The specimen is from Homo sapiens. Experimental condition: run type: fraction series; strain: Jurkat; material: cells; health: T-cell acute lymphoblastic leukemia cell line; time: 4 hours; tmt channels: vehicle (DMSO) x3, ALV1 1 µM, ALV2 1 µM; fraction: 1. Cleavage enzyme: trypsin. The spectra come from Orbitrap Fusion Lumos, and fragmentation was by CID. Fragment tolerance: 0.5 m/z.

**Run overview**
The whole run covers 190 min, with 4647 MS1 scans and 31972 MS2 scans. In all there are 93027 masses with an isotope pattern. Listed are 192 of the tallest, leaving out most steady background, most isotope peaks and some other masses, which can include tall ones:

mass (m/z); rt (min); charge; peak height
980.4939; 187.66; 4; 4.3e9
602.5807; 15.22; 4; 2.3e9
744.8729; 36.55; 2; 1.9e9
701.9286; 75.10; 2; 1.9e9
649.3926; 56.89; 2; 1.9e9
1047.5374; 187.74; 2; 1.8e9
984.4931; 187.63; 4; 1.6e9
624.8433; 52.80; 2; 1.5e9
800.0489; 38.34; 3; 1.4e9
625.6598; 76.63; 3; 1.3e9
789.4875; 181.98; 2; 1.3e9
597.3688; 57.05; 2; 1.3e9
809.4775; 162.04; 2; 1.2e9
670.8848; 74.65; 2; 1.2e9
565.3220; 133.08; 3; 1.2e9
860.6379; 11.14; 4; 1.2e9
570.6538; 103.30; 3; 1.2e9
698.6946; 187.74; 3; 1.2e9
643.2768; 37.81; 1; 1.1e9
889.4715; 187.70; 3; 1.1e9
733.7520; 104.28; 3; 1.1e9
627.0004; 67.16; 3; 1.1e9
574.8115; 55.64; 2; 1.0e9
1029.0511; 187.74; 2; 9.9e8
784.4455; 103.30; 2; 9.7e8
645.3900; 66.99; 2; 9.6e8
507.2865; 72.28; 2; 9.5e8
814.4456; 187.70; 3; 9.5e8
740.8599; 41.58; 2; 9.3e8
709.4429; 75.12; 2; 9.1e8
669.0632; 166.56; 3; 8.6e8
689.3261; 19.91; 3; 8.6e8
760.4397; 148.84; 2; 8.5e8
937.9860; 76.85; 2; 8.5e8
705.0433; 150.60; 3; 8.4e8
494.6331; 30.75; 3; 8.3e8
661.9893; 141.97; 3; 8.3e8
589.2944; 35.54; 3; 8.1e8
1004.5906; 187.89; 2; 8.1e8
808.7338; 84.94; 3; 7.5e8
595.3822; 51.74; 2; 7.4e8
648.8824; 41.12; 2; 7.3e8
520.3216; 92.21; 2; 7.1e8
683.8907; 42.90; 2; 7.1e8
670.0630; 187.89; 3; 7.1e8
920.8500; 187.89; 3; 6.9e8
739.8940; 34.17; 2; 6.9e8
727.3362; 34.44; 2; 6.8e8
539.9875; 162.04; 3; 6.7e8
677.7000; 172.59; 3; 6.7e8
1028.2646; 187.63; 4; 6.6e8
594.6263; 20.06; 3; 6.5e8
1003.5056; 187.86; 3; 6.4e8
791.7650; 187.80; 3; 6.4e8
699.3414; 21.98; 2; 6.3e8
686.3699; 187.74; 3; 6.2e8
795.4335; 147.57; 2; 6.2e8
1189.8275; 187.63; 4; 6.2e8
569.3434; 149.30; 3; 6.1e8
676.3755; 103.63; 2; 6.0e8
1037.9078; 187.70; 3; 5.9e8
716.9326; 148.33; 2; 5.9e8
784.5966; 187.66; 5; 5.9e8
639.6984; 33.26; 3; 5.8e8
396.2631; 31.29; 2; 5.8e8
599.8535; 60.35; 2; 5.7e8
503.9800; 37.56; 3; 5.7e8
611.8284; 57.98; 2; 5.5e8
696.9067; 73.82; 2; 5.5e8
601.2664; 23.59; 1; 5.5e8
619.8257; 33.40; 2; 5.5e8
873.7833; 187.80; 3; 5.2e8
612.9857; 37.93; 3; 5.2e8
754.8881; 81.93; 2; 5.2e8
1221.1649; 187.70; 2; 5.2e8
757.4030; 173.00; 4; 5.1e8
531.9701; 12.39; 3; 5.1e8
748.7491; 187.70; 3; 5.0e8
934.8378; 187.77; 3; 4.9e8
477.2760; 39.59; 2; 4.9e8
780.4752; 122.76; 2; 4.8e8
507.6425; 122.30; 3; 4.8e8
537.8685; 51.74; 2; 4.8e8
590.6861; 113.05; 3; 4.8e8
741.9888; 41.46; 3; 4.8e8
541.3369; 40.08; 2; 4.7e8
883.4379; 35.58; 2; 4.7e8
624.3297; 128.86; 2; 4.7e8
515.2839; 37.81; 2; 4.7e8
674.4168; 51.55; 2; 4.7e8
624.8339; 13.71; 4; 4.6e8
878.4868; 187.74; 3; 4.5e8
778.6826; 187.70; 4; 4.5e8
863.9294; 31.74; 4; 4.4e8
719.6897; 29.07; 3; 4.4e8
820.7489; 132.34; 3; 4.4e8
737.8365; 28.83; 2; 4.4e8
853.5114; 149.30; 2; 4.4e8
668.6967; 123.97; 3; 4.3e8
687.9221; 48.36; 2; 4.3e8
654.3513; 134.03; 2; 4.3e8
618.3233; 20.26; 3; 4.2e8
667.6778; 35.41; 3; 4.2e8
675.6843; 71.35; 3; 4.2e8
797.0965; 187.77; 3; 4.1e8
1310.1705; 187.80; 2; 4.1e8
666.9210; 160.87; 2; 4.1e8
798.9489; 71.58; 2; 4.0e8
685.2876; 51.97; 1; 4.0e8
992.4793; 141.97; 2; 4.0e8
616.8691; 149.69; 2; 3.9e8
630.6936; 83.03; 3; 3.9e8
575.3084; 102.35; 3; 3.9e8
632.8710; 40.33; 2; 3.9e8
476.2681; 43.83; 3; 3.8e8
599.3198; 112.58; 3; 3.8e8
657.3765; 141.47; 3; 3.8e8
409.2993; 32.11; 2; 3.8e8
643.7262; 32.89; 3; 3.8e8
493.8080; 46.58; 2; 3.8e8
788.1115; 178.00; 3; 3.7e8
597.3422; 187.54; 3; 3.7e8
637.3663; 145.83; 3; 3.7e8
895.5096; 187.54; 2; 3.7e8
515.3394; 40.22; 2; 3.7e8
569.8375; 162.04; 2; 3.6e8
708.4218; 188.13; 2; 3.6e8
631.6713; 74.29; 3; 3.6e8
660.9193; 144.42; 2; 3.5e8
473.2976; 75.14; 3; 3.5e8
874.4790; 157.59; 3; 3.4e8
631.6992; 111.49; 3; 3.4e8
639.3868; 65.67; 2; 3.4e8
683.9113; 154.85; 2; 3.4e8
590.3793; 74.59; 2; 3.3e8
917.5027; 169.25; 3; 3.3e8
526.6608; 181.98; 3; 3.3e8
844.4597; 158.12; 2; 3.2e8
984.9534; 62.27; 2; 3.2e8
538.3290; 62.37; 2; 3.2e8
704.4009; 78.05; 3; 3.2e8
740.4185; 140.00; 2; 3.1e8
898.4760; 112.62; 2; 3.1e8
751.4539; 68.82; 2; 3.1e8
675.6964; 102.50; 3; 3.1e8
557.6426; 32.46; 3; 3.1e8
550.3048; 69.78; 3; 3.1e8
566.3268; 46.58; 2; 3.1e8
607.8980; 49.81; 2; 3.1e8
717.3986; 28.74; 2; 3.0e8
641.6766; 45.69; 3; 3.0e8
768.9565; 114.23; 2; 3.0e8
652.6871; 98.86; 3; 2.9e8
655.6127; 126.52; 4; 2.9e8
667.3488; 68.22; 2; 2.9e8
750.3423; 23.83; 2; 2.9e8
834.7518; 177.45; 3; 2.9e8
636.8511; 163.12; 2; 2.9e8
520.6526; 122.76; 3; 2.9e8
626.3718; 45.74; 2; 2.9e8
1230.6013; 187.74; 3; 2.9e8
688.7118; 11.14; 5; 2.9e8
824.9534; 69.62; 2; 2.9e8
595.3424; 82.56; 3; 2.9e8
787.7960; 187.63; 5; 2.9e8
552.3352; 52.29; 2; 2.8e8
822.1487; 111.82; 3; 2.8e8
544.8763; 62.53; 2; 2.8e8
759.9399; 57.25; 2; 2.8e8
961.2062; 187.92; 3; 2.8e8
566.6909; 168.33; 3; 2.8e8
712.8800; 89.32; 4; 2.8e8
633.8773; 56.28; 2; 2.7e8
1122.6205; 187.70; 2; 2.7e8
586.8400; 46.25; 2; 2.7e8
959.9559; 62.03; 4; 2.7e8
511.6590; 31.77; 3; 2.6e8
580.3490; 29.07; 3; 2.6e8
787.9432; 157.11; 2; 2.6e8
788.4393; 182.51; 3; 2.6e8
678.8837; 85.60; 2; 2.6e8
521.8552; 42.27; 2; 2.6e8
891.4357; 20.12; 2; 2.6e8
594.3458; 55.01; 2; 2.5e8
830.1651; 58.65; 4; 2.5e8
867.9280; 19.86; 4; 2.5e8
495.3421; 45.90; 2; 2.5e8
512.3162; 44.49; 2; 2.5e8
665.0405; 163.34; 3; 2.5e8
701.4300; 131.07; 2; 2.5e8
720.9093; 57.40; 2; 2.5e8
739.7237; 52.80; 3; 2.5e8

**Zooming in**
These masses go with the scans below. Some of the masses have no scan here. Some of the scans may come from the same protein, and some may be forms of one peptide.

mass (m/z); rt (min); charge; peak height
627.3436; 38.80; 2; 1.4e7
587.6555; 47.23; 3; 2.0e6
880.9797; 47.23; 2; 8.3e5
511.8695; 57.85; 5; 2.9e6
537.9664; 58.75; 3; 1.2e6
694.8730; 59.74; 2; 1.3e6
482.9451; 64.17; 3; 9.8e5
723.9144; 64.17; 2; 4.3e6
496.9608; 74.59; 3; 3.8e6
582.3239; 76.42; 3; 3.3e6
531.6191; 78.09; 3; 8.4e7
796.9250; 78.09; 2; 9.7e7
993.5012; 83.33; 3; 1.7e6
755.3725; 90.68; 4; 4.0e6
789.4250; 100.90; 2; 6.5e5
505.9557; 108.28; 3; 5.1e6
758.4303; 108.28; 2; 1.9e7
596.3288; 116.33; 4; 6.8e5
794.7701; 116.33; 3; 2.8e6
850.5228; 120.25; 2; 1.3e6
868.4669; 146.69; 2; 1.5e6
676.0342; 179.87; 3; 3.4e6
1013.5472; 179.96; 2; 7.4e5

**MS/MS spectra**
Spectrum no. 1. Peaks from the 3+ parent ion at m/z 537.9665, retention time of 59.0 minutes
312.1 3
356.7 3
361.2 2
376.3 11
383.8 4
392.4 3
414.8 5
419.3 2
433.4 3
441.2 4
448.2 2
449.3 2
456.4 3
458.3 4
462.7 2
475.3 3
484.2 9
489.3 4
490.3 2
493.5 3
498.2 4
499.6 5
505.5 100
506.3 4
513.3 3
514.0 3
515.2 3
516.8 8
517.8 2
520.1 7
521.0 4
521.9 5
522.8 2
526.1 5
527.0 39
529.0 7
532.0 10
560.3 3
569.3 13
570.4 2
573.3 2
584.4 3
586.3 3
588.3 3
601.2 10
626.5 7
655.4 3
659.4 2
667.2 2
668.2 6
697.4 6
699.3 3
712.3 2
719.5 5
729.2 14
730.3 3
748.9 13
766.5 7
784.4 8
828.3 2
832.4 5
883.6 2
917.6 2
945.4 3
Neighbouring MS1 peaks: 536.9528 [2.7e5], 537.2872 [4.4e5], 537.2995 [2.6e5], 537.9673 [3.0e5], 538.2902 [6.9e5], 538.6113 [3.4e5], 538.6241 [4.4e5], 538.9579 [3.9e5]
Leading candidate: (tmt)-LLLGASVQC(cam)EHR (very high)
Marked peaks: 312.1: y_2 | 441.2: y_3 | 456.4: b_2 | 532.0: p-18^3 | 569.3: b_3 | 570.4: b_3+i | 601.2: y_4 | 697.4: b_5 | 729.2: y_5 | 730.3: y_5+i | 784.4: b_6 | 828.3: y_6 | 883.6: b_7

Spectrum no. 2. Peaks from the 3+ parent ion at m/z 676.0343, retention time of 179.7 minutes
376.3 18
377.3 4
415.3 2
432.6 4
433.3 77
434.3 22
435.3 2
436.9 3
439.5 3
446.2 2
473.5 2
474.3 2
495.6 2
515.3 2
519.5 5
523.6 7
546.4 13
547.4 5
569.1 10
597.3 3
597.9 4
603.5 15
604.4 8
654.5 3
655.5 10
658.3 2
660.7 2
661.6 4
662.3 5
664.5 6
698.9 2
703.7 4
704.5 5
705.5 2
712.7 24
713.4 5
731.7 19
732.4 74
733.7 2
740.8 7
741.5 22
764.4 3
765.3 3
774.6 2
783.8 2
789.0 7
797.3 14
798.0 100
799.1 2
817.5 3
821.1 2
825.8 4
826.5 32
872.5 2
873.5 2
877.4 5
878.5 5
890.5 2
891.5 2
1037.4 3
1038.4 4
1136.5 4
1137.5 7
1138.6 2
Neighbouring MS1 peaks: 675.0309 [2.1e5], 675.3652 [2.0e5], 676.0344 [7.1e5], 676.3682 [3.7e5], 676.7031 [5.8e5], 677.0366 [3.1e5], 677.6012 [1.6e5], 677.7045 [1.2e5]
Leading candidate: (tmt)-C(cam)FNILC(cam)VGETGLGK(tmt) (high); else (tmt)-C(cam)FNILC(cam)VGETGIGK(tmt) (very low)
Marked peaks under the best match: 376.3: y_1 | 377.3: y_1+i | 433.3: y_2 | 434.3: y_2+i | 546.4: y_3 | 547.4: y_3+i | 569.1: b_7^2 | 597.3: b_8^2 | 603.5: y_4 | 604.4: y_4+i | 704.5: y_5 | 705.5: y_5+i | 712.7: b_10^2 | 731.7: b_11-18^2 | 764.4: b_4 | 797.3: b_12^2 | 872.5: y_7-18 | 873.5: y_7-18+i | 877.4: b_5 | 890.5: y_7 | 1037.4: b_6 | 1136.5: b_7

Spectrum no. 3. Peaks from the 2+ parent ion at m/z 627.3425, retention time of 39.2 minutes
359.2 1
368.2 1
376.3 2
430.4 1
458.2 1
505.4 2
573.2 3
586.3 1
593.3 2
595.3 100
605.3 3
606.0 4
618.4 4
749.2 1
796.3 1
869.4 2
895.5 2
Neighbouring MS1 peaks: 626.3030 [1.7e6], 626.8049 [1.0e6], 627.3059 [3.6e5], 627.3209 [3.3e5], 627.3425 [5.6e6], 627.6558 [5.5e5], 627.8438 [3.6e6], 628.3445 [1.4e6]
Leading candidate: (tmt)-EVYM(ox)TPLR (high)
Marked peaks: 618.4: p-18^2 | 869.4: b_5

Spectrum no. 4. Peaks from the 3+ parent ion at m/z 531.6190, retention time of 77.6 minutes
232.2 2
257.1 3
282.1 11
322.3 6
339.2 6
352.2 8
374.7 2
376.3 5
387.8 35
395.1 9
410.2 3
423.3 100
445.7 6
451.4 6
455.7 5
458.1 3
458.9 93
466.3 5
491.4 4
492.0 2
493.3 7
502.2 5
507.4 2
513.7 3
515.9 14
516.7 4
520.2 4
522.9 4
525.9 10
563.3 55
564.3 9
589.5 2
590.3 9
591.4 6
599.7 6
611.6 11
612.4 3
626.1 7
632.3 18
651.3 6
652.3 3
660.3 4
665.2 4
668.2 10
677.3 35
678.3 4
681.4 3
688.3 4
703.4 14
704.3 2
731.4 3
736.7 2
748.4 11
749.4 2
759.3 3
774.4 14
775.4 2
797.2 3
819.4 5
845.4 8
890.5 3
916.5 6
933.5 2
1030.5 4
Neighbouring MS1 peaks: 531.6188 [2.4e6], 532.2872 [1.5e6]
Leading candidate: (tmt)-C(cam)SILAAANPAYGR (very high)
Marked peaks: 232.2: y_2 | 282.1: y_5^2 | 339.2: y_6^2 | 374.7: y_7^2 | 387.8: b_5^2 | 395.1: y_3 | 410.2: y_8^2 | 423.3: b_6^2 | 445.7: y_9^2 | 458.9: b_7^2 | 466.3: y_4 | 502.2: y_10^2 | 515.9: b_8^2 | 525.9: p-18^3 | 563.3: y_5 | 590.3: b_3 | 677.3: y_6 | 678.3: y_6+i | 681.4: b_11^2 | 703.4: b_4 | 704.3: b_4+i | 748.4: y_7 | 749.4: y_7+i | 774.4: b_5 | 775.4: b_5+i | 819.4: y_8 | 845.4: b_6 | 890.5: y_9 | 916.5: b_7 | 1030.5: b_8

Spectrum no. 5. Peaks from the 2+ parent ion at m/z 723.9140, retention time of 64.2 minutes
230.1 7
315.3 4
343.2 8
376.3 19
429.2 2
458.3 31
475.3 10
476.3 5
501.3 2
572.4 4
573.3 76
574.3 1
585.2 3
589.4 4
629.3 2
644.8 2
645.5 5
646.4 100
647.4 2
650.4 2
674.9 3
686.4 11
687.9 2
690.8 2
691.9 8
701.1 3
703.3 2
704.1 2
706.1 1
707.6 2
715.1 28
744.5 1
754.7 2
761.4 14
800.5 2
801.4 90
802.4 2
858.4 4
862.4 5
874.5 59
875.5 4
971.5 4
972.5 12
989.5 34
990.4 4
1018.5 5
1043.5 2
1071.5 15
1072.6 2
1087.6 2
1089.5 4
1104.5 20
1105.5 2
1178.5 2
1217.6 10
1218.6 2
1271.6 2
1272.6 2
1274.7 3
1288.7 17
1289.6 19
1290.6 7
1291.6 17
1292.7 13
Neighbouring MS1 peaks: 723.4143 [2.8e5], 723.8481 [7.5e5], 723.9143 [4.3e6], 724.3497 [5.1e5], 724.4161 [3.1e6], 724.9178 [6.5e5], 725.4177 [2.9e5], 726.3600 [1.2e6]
Leading candidate: (tmt)-IDDIDGNVK(tmt) (very high)
Marked peaks: 315.3: a_1 | 343.2: b_1 | 376.3: y_1 | 458.3: b_2 | 475.3: y_2 | 572.4: y_3-17 | 573.3: b_3 | 574.3: b_3+i | 589.4: y_3 | 646.4: y_4 | 647.4: y_4+i | 686.4: b_4 | 715.1: p-18^2 | 761.4: y_5 | 801.4: b_5 | 802.4: b_5+i | 858.4: b_6 | 874.5: y_6 | 875.5: y_6+i | 971.5: y_7-18 | 972.5: b_7 | 989.5: y_7 | 990.4: y_7+i | 1071.5: b_8 | 1072.6: b_8+i | 1087.6: y_8-17 | 1104.5: y_8 | 1105.5: y_8+i

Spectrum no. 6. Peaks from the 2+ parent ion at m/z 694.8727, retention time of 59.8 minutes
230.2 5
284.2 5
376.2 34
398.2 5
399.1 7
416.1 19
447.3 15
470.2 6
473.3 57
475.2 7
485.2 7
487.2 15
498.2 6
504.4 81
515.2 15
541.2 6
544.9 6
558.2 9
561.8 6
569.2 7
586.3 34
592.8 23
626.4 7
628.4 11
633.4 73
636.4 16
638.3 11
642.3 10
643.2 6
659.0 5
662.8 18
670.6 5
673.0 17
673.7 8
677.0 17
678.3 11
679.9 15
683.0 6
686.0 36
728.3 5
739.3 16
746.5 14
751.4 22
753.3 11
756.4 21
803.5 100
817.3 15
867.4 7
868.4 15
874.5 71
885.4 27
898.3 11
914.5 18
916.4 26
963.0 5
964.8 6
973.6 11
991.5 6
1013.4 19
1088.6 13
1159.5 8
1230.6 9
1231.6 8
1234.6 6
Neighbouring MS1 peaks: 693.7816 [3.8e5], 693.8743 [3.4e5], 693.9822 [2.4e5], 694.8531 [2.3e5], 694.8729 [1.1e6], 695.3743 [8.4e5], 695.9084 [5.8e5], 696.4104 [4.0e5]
Leading candidate: WNDVAGLEGAK(tmt) (very high)
Marked peaks: 284.2: b_2-17 | 376.2: y_1 | 398.2: b_3-18 | 399.1: b_3-17 | 416.1: b_3 | 447.3: y_2 | 487.2: a_4 or y_8^2 | 498.2: b_4-17 | 504.4: y_3 | 515.2: b_4 | 544.9: y_9^2 | 558.2: a_5 | 569.2: b_5-17 | 586.3: b_5 | 626.4: b_6-17 | 633.4: y_4 | 643.2: b_6 | 686.0: p-18^2 | 739.3: b_7-17 | 746.5: y_5 | 756.4: b_7 | 803.5: y_6 | 867.4: b_8-18 | 868.4: b_8-17 | 874.5: y_7 | 885.4: b_8 | 973.6: y_8 | 1013.4: b_10 | 1088.6: y_9

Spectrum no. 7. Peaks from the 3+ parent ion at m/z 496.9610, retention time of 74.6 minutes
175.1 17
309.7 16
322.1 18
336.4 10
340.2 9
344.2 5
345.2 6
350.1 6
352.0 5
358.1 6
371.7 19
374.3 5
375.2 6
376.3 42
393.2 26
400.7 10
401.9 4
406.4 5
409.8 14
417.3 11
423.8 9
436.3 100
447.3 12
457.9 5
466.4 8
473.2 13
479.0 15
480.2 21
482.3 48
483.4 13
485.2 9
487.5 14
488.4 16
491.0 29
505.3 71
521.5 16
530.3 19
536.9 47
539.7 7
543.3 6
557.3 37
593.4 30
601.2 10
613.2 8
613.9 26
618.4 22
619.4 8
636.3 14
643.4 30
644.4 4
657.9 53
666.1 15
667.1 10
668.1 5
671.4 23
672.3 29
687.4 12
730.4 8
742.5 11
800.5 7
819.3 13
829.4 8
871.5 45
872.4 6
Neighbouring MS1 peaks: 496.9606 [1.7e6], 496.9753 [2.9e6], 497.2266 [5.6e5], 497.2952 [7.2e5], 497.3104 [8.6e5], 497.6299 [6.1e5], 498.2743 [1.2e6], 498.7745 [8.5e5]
Leading candidate: (tmt)-EALQAELEK(tmt) (very high)
Marked peaks: 309.7: y_3^2 | 336.4: b_4^2 | 371.7: b_5^2 | 374.3: y_4^2 | 376.3: y_1 | 409.8: y_5^2 | 436.3: b_6^2 | 491.0: p-18^3 | 505.3: y_2 | 530.3: y_7^2 | 543.3: b_3 | 557.3: b_8^2 | 618.4: y_3 | 619.4: y_3+i | 671.4: b_4 | 730.4: y_4-17 | 742.5: b_5 | 800.5: y_5-18 | 871.5: b_6 | 872.4: b_6+i

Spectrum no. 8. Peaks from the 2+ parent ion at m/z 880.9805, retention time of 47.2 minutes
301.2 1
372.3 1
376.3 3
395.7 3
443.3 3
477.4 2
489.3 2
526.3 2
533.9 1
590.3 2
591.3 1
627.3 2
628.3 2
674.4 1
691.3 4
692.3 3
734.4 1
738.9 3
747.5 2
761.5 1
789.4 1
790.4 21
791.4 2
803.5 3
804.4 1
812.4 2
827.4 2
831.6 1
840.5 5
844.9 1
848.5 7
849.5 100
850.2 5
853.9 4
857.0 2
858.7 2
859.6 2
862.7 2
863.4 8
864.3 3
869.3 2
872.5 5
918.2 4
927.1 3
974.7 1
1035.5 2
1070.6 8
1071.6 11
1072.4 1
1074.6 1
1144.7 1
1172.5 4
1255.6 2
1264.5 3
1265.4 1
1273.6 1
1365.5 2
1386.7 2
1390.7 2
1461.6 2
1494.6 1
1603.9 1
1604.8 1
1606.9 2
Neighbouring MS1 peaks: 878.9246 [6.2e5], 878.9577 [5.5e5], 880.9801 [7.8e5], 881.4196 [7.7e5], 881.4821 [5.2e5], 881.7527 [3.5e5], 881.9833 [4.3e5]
Leading candidate: (tmt)-AAAM(ox)TPPEEELK(tmt) (high)
Marked peaks: 376.3: y_1 | 443.3: b_3 | 590.3: b_4 | 691.3: b_5 | 747.5: y_4 | 859.6: y_5-17 | 1070.6: y_7

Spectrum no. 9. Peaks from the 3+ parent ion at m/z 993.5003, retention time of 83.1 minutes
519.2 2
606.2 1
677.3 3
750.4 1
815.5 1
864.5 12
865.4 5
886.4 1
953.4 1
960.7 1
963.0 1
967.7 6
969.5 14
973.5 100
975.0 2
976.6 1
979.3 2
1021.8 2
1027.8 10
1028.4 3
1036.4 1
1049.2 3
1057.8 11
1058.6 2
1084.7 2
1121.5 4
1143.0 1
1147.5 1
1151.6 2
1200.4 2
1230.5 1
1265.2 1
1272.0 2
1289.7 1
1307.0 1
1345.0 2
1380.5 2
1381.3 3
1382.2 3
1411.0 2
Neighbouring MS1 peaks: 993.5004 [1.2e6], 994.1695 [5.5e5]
Leading candidate: unidentified

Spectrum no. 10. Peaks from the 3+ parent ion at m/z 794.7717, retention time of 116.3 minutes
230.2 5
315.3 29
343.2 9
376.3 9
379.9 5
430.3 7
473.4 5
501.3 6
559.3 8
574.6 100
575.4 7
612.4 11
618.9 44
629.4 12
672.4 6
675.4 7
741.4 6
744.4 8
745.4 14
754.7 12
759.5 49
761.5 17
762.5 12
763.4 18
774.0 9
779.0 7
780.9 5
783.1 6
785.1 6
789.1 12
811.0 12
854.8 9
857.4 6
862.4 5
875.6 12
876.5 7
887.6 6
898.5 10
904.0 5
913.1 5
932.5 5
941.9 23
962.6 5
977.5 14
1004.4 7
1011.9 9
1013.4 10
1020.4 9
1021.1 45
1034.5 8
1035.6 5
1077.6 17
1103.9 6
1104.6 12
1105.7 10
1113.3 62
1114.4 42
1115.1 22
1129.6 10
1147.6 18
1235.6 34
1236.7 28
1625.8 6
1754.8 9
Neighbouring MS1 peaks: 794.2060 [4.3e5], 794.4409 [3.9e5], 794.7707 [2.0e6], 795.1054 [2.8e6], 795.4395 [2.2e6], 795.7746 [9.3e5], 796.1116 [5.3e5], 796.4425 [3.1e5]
Leading candidate: (tmt)-LSASSSISSADLFEEPRK(tmt) (very high)
Marked peaks: 315.3: y_3^2 or a_1 | 343.2: b_1 | 376.3: y_1 | 379.9: y_4^2 | 430.3: b_2 | 473.4: a_3 | 501.3: b_3 | 574.6: y_7^2 | 612.4: y_3-17 | 629.4: y_3 | 675.4: b_5 | 741.4: y_4-17 | 744.4: b_6-18 | 745.4: y_11-18^2 or b_6-17 | 754.7: y_11^2 | 789.1: p-18^3 | 811.0: y_12^2 | 854.8: y_13^2 | 857.4: b_7-18 | 875.6: b_7 | 876.5: b_7+i | 887.6: y_5 | 932.5: y_15-18^2 | 941.9: y_15^2 | 962.6: b_8 | 977.5: y_16^2 | 1020.4: y_17^2 | 1034.5: y_6 | 1035.6: y_6+i | 1129.6: y_7-18 | 1147.6: y_7 | 1235.6: b_11 | 1236.7: b_11+i

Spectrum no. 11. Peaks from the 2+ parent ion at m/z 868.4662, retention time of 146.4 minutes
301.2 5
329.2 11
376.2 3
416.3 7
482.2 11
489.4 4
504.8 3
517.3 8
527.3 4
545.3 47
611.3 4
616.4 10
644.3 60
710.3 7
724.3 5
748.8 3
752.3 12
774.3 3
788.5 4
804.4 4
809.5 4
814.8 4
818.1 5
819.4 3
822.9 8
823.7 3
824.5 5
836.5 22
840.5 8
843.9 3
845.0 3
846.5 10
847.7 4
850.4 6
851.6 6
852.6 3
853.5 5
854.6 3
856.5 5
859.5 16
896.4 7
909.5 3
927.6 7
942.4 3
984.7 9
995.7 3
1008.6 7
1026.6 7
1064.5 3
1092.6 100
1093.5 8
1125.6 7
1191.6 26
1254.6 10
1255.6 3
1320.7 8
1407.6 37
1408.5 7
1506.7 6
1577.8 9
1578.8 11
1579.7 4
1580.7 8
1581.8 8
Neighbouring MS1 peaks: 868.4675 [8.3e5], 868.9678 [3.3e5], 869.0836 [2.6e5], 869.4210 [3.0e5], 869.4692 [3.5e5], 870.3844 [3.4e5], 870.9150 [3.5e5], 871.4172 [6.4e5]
Leading candidate: (tmt)-VSEVPVSVVEC(cam)FR (very high)
Marked peaks: 301.2: a_1 | 329.2: b_1 | 416.3: b_2 | 482.2: y_3 | 517.3: a_3 | 527.3: b_3-18 | 545.3: b_3 | 611.3: y_4 | 616.4: a_4 | 644.3: b_4 | 710.3: y_5 | 809.5: y_6 | 840.5: b_6 | 859.5: p-18^2 | 896.4: y_7 | 909.5: b_7-18 | 927.6: b_7 | 1008.6: b_8-18 | 1026.6: b_8 | 1092.6: y_9 | 1093.5: y_9+i | 1125.6: b_9 | 1191.6: y_10 | 1254.6: b_10 | 1255.6: b_10+i | 1320.7: y_11 | 1407.6: y_12 | 1408.5: y_12+i

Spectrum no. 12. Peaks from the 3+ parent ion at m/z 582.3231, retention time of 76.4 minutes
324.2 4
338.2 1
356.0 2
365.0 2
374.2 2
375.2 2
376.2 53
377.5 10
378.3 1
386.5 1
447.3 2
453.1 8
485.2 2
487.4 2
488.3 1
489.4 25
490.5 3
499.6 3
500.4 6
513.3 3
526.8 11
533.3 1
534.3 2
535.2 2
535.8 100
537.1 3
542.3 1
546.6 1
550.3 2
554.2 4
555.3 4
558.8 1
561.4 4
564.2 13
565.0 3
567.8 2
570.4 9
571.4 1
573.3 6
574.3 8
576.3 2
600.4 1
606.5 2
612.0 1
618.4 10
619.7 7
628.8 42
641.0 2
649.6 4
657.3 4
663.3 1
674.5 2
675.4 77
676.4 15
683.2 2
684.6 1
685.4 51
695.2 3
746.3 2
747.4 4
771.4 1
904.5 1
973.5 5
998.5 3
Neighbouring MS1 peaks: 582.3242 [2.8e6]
Against scan 8, this peptide measures about 16.00 Da lighter. The peaks in common include scan 8's y_1 and y_4. Moved by the same mass: scan 8's b_4 to 574.3, b_5 to 675.4.
Leading candidate: (tmt)-AAAMTPPEEELK(tmt) (very high)
Marked peaks: 376.2: y_1 | 489.4: y_2 | 490.5: y_2+i | 526.8: y_7-18^2 | 535.8: y_7^2 | 555.3: b_9-18^2 | 564.2: b_9^2 | 574.3: b_4 | 618.4: y_3 | 619.7: b_10-18^2 | 628.8: b_10^2 | 657.3: b_5-18 | 675.4: b_5 | 676.4: b_5+i | 685.4: b_11^2 | 747.4: y_4 | 973.5: y_6 | 998.5: b_8

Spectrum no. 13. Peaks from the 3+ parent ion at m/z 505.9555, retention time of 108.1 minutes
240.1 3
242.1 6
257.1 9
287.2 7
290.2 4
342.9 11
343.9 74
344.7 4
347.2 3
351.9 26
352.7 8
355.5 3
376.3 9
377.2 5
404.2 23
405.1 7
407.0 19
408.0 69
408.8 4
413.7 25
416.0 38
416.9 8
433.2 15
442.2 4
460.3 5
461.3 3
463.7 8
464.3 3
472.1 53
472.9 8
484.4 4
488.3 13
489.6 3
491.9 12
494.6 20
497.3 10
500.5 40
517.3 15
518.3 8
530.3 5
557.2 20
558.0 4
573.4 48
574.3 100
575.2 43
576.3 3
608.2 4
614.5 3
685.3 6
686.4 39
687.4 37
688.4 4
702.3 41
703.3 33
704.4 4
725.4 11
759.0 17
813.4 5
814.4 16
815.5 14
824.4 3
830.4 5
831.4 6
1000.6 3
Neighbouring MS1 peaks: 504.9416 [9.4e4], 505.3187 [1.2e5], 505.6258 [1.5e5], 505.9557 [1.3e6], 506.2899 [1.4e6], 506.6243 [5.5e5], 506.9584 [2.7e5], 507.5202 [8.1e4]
Leading candidate: (tmt)-VMLLQQGLNDR (very high)
Marked peaks: 290.2: y_2 | 342.9: y_6-18^2 | 351.9: y_6^2 | 404.2: y_3 | 405.1: y_3+i | 408.0: b_5^2 | 416.0: y_7^2 | 460.3: b_2 | 472.1: b_6^2 or y_8^2 | 500.5: b_7^2 | 517.3: y_4 | 557.2: y_5-17 or b_8^2 | 573.4: b_3 | 574.3: y_5 | 575.2: y_5+i | 685.3: y_6-17 | 686.4: b_4 | 702.3: y_6 | 813.4: y_7-17 | 814.4: b_5 | 830.4: y_7

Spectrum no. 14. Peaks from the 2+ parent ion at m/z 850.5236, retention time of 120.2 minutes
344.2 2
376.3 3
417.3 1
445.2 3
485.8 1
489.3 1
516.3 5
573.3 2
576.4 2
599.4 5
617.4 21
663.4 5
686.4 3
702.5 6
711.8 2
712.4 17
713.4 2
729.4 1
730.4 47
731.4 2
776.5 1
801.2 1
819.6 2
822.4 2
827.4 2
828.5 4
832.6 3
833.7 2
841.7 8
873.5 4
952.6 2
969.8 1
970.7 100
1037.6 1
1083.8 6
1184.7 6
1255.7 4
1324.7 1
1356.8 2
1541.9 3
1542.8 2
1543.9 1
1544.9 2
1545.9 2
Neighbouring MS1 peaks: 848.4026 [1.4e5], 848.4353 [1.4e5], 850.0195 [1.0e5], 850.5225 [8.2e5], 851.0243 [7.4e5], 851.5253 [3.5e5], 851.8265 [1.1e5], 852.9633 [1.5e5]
Leading candidate: (tmt)-NTATIPPISSLK(tmt) (very high)
Marked peaks: 344.2: b_1 | 376.3: y_1 | 417.3: a_2 | 445.2: b_2 | 489.3: y_2 | 516.3: b_3 | 576.4: y_3 | 599.4: b_4-18 | 617.4: b_4 | 663.4: y_4 | 702.5: a_5 | 712.4: b_5-18 | 730.4: b_5 | 731.4: b_5+i | 776.5: y_5 | 827.4: b_6 | 841.7: p-18^2 | 873.5: y_6 | 952.6: y_7-18 | 970.7: y_7 | 1037.6: b_8 | 1083.8: y_8 | 1184.7: y_9 | 1255.7: y_10 | 1324.7: b_11 | 1356.8: y_11

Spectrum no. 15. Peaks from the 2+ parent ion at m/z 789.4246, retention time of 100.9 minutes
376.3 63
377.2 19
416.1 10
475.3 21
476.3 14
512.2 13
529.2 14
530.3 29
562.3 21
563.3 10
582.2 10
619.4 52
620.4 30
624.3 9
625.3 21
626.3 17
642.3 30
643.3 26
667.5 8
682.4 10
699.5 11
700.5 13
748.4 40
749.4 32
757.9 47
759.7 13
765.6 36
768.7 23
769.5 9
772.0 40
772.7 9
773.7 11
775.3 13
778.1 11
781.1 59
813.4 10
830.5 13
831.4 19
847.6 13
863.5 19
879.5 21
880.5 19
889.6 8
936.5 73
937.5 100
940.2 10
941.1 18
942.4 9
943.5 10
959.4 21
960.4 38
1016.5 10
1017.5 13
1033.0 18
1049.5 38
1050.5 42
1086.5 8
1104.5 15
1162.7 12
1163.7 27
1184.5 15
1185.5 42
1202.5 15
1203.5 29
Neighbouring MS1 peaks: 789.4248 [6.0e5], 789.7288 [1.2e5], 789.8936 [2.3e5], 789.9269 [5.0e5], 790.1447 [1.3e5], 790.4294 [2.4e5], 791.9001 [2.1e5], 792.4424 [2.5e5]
Leading candidate: SDNVLLGMEGSVK(tmt) (very high)
Marked peaks: 376.3: y_1 | 377.2: y_1+i | 416.1: b_4 | 475.3: y_2 | 512.2: b_5-17 | 529.2: b_5 | 562.3: y_3 | 563.3: y_3+i | 619.4: y_4 | 624.3: b_6-18 | 625.3: b_6-17 | 642.3: b_6 | 699.5: b_7 | 748.4: y_5 | 813.4: b_8-17 | 830.5: b_8 | 879.5: y_6 | 936.5: y_7 | 942.4: b_9-17 | 959.4: b_9 | 1016.5: b_10 | 1049.5: y_8 | 1086.5: b_11-17 | 1162.7: y_9 | 1184.5: b_12-18 | 1185.5: b_12-17 | 1202.5: b_12

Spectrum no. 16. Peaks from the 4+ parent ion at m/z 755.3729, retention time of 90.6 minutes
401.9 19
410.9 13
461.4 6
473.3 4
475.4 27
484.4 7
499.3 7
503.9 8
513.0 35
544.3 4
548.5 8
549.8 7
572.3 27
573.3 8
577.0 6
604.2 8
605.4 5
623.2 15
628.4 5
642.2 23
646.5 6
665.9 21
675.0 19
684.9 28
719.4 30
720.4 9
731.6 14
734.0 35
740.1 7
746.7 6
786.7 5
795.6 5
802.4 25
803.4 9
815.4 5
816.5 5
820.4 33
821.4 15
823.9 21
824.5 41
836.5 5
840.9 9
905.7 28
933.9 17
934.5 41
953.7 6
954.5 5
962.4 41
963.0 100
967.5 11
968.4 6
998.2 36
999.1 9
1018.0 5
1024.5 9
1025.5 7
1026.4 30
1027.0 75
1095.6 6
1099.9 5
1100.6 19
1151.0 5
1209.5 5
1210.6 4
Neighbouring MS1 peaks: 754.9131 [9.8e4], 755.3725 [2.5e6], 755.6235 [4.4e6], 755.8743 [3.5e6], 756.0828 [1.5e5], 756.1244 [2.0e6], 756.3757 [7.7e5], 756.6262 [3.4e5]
Leading candidate: (tmt)-EGGVFTFGAGGYGQLGHNSTSHEINPR (very high)
Marked peaks: 410.9: b_6^2 | 473.3: b_3 | 499.3: y_4 | 513.0: b_8^2 | 548.5: b_9^2 | 572.3: b_4 | 573.3: b_4+i | 623.2: y_17^3 | 628.4: y_5 | 642.2: y_18^3 | 646.5: y_11^2 | 675.0: y_12^2 | 684.9: y_20^3 | 719.4: b_5 | 720.4: b_5+i | 731.6: y_13^2 | 734.0: y_21^3 | 795.6: y_14^2 | 802.4: b_6-18 | 803.4: b_6-18+i | 820.4: b_6 | 821.4: b_6+i | 823.9: y_15^2 | 840.9: b_23^3 | 905.7: y_16^2 | 933.9: y_17^2 | 962.4: y_18^2 | 967.5: b_7 | 968.4: b_7+i | 998.2: y_19^2 | 1024.5: b_8 | 1025.5: b_8+i | 1026.4: y_20^2 | 1095.6: b_9 | 1099.9: y_21^2 | 1209.5: b_11 | 1210.6: b_11+i

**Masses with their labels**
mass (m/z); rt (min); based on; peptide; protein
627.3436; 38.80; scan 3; (tmt)-EVYM(ox)TPLR; NCAPG
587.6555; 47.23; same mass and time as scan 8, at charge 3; (tmt)-AAAM(ox)TPPEEELK(tmt); RAB3GAP1
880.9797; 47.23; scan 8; (tmt)-AAAM(ox)TPPEEELK(tmt); RAB3GAP1
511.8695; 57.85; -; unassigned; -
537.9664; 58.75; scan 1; (tmt)-LLLGASVQC(cam)EHR; CCDC88B
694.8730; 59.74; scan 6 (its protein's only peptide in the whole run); WNDVAGLEGAK(tmt); VPS4A (rests on one peptide)
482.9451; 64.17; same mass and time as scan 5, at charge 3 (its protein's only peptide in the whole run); (tmt)-IDDIDGNVK(tmt); BRIP1 (rests on one peptide)
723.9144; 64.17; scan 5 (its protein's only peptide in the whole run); (tmt)-IDDIDGNVK(tmt); BRIP1 (rests on one peptide)
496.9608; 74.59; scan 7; (tmt)-EALQAELEK(tmt); CCDC88B
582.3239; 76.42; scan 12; (tmt)-AAAMTPPEEELK(tmt); RAB3GAP1
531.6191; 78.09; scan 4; (tmt)-C(cam)SILAAANPAYGR; MCM7
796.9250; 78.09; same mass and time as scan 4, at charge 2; (tmt)-C(cam)SILAAANPAYGR; MCM7
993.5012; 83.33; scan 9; unassigned; -
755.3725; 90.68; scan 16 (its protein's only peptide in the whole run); (tmt)-EGGVFTFGAGGYGQLGHNSTSHEINPR; HERC4 (rests on one peptide)
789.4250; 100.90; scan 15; SDNVLLGMEGSVK(tmt); PAK2
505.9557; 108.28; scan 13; (tmt)-VMLLQQGLNDR; NCAPG
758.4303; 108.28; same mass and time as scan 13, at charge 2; (tmt)-VMLLQQGLNDR; NCAPG
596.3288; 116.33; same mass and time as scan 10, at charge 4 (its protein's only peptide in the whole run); (tmt)-LSASSSISSADLFEEPRK(tmt); ARFGAP3 (rests on one peptide)
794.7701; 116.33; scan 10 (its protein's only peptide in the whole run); (tmt)-LSASSSISSADLFEEPRK(tmt); ARFGAP3 (rests on one peptide)
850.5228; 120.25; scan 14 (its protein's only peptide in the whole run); (tmt)-NTATIPPISSLK(tmt); MMS22L (rests on one peptide)
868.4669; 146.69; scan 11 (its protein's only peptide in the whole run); (tmt)-VSEVPVSVVEC(cam)FR; TSR1 (rests on one peptide)
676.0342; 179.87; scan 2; (tmt)-C(cam)FNILC(cam)VGETGLGK(tmt); SEPTIN6 (or a close relative)
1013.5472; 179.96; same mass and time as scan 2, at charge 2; (tmt)-C(cam)FNILC(cam)VGETGLGK(tmt); SEPTIN6 (or a close relative)

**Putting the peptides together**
- Scans 1 and 7: 2 peptides of Coiled-coil domain-containing protein 88B (CCDC88B, A6NC98). These scans cover residues 142-153 and 868-876 of its 1476 residues.
- Scans 3 and 13: 2 peptides of Condensin complex subunit 3 (NCAPG, Q9BPX3). These scans cover residues 247-257 and 927-934 of its 1015 residues.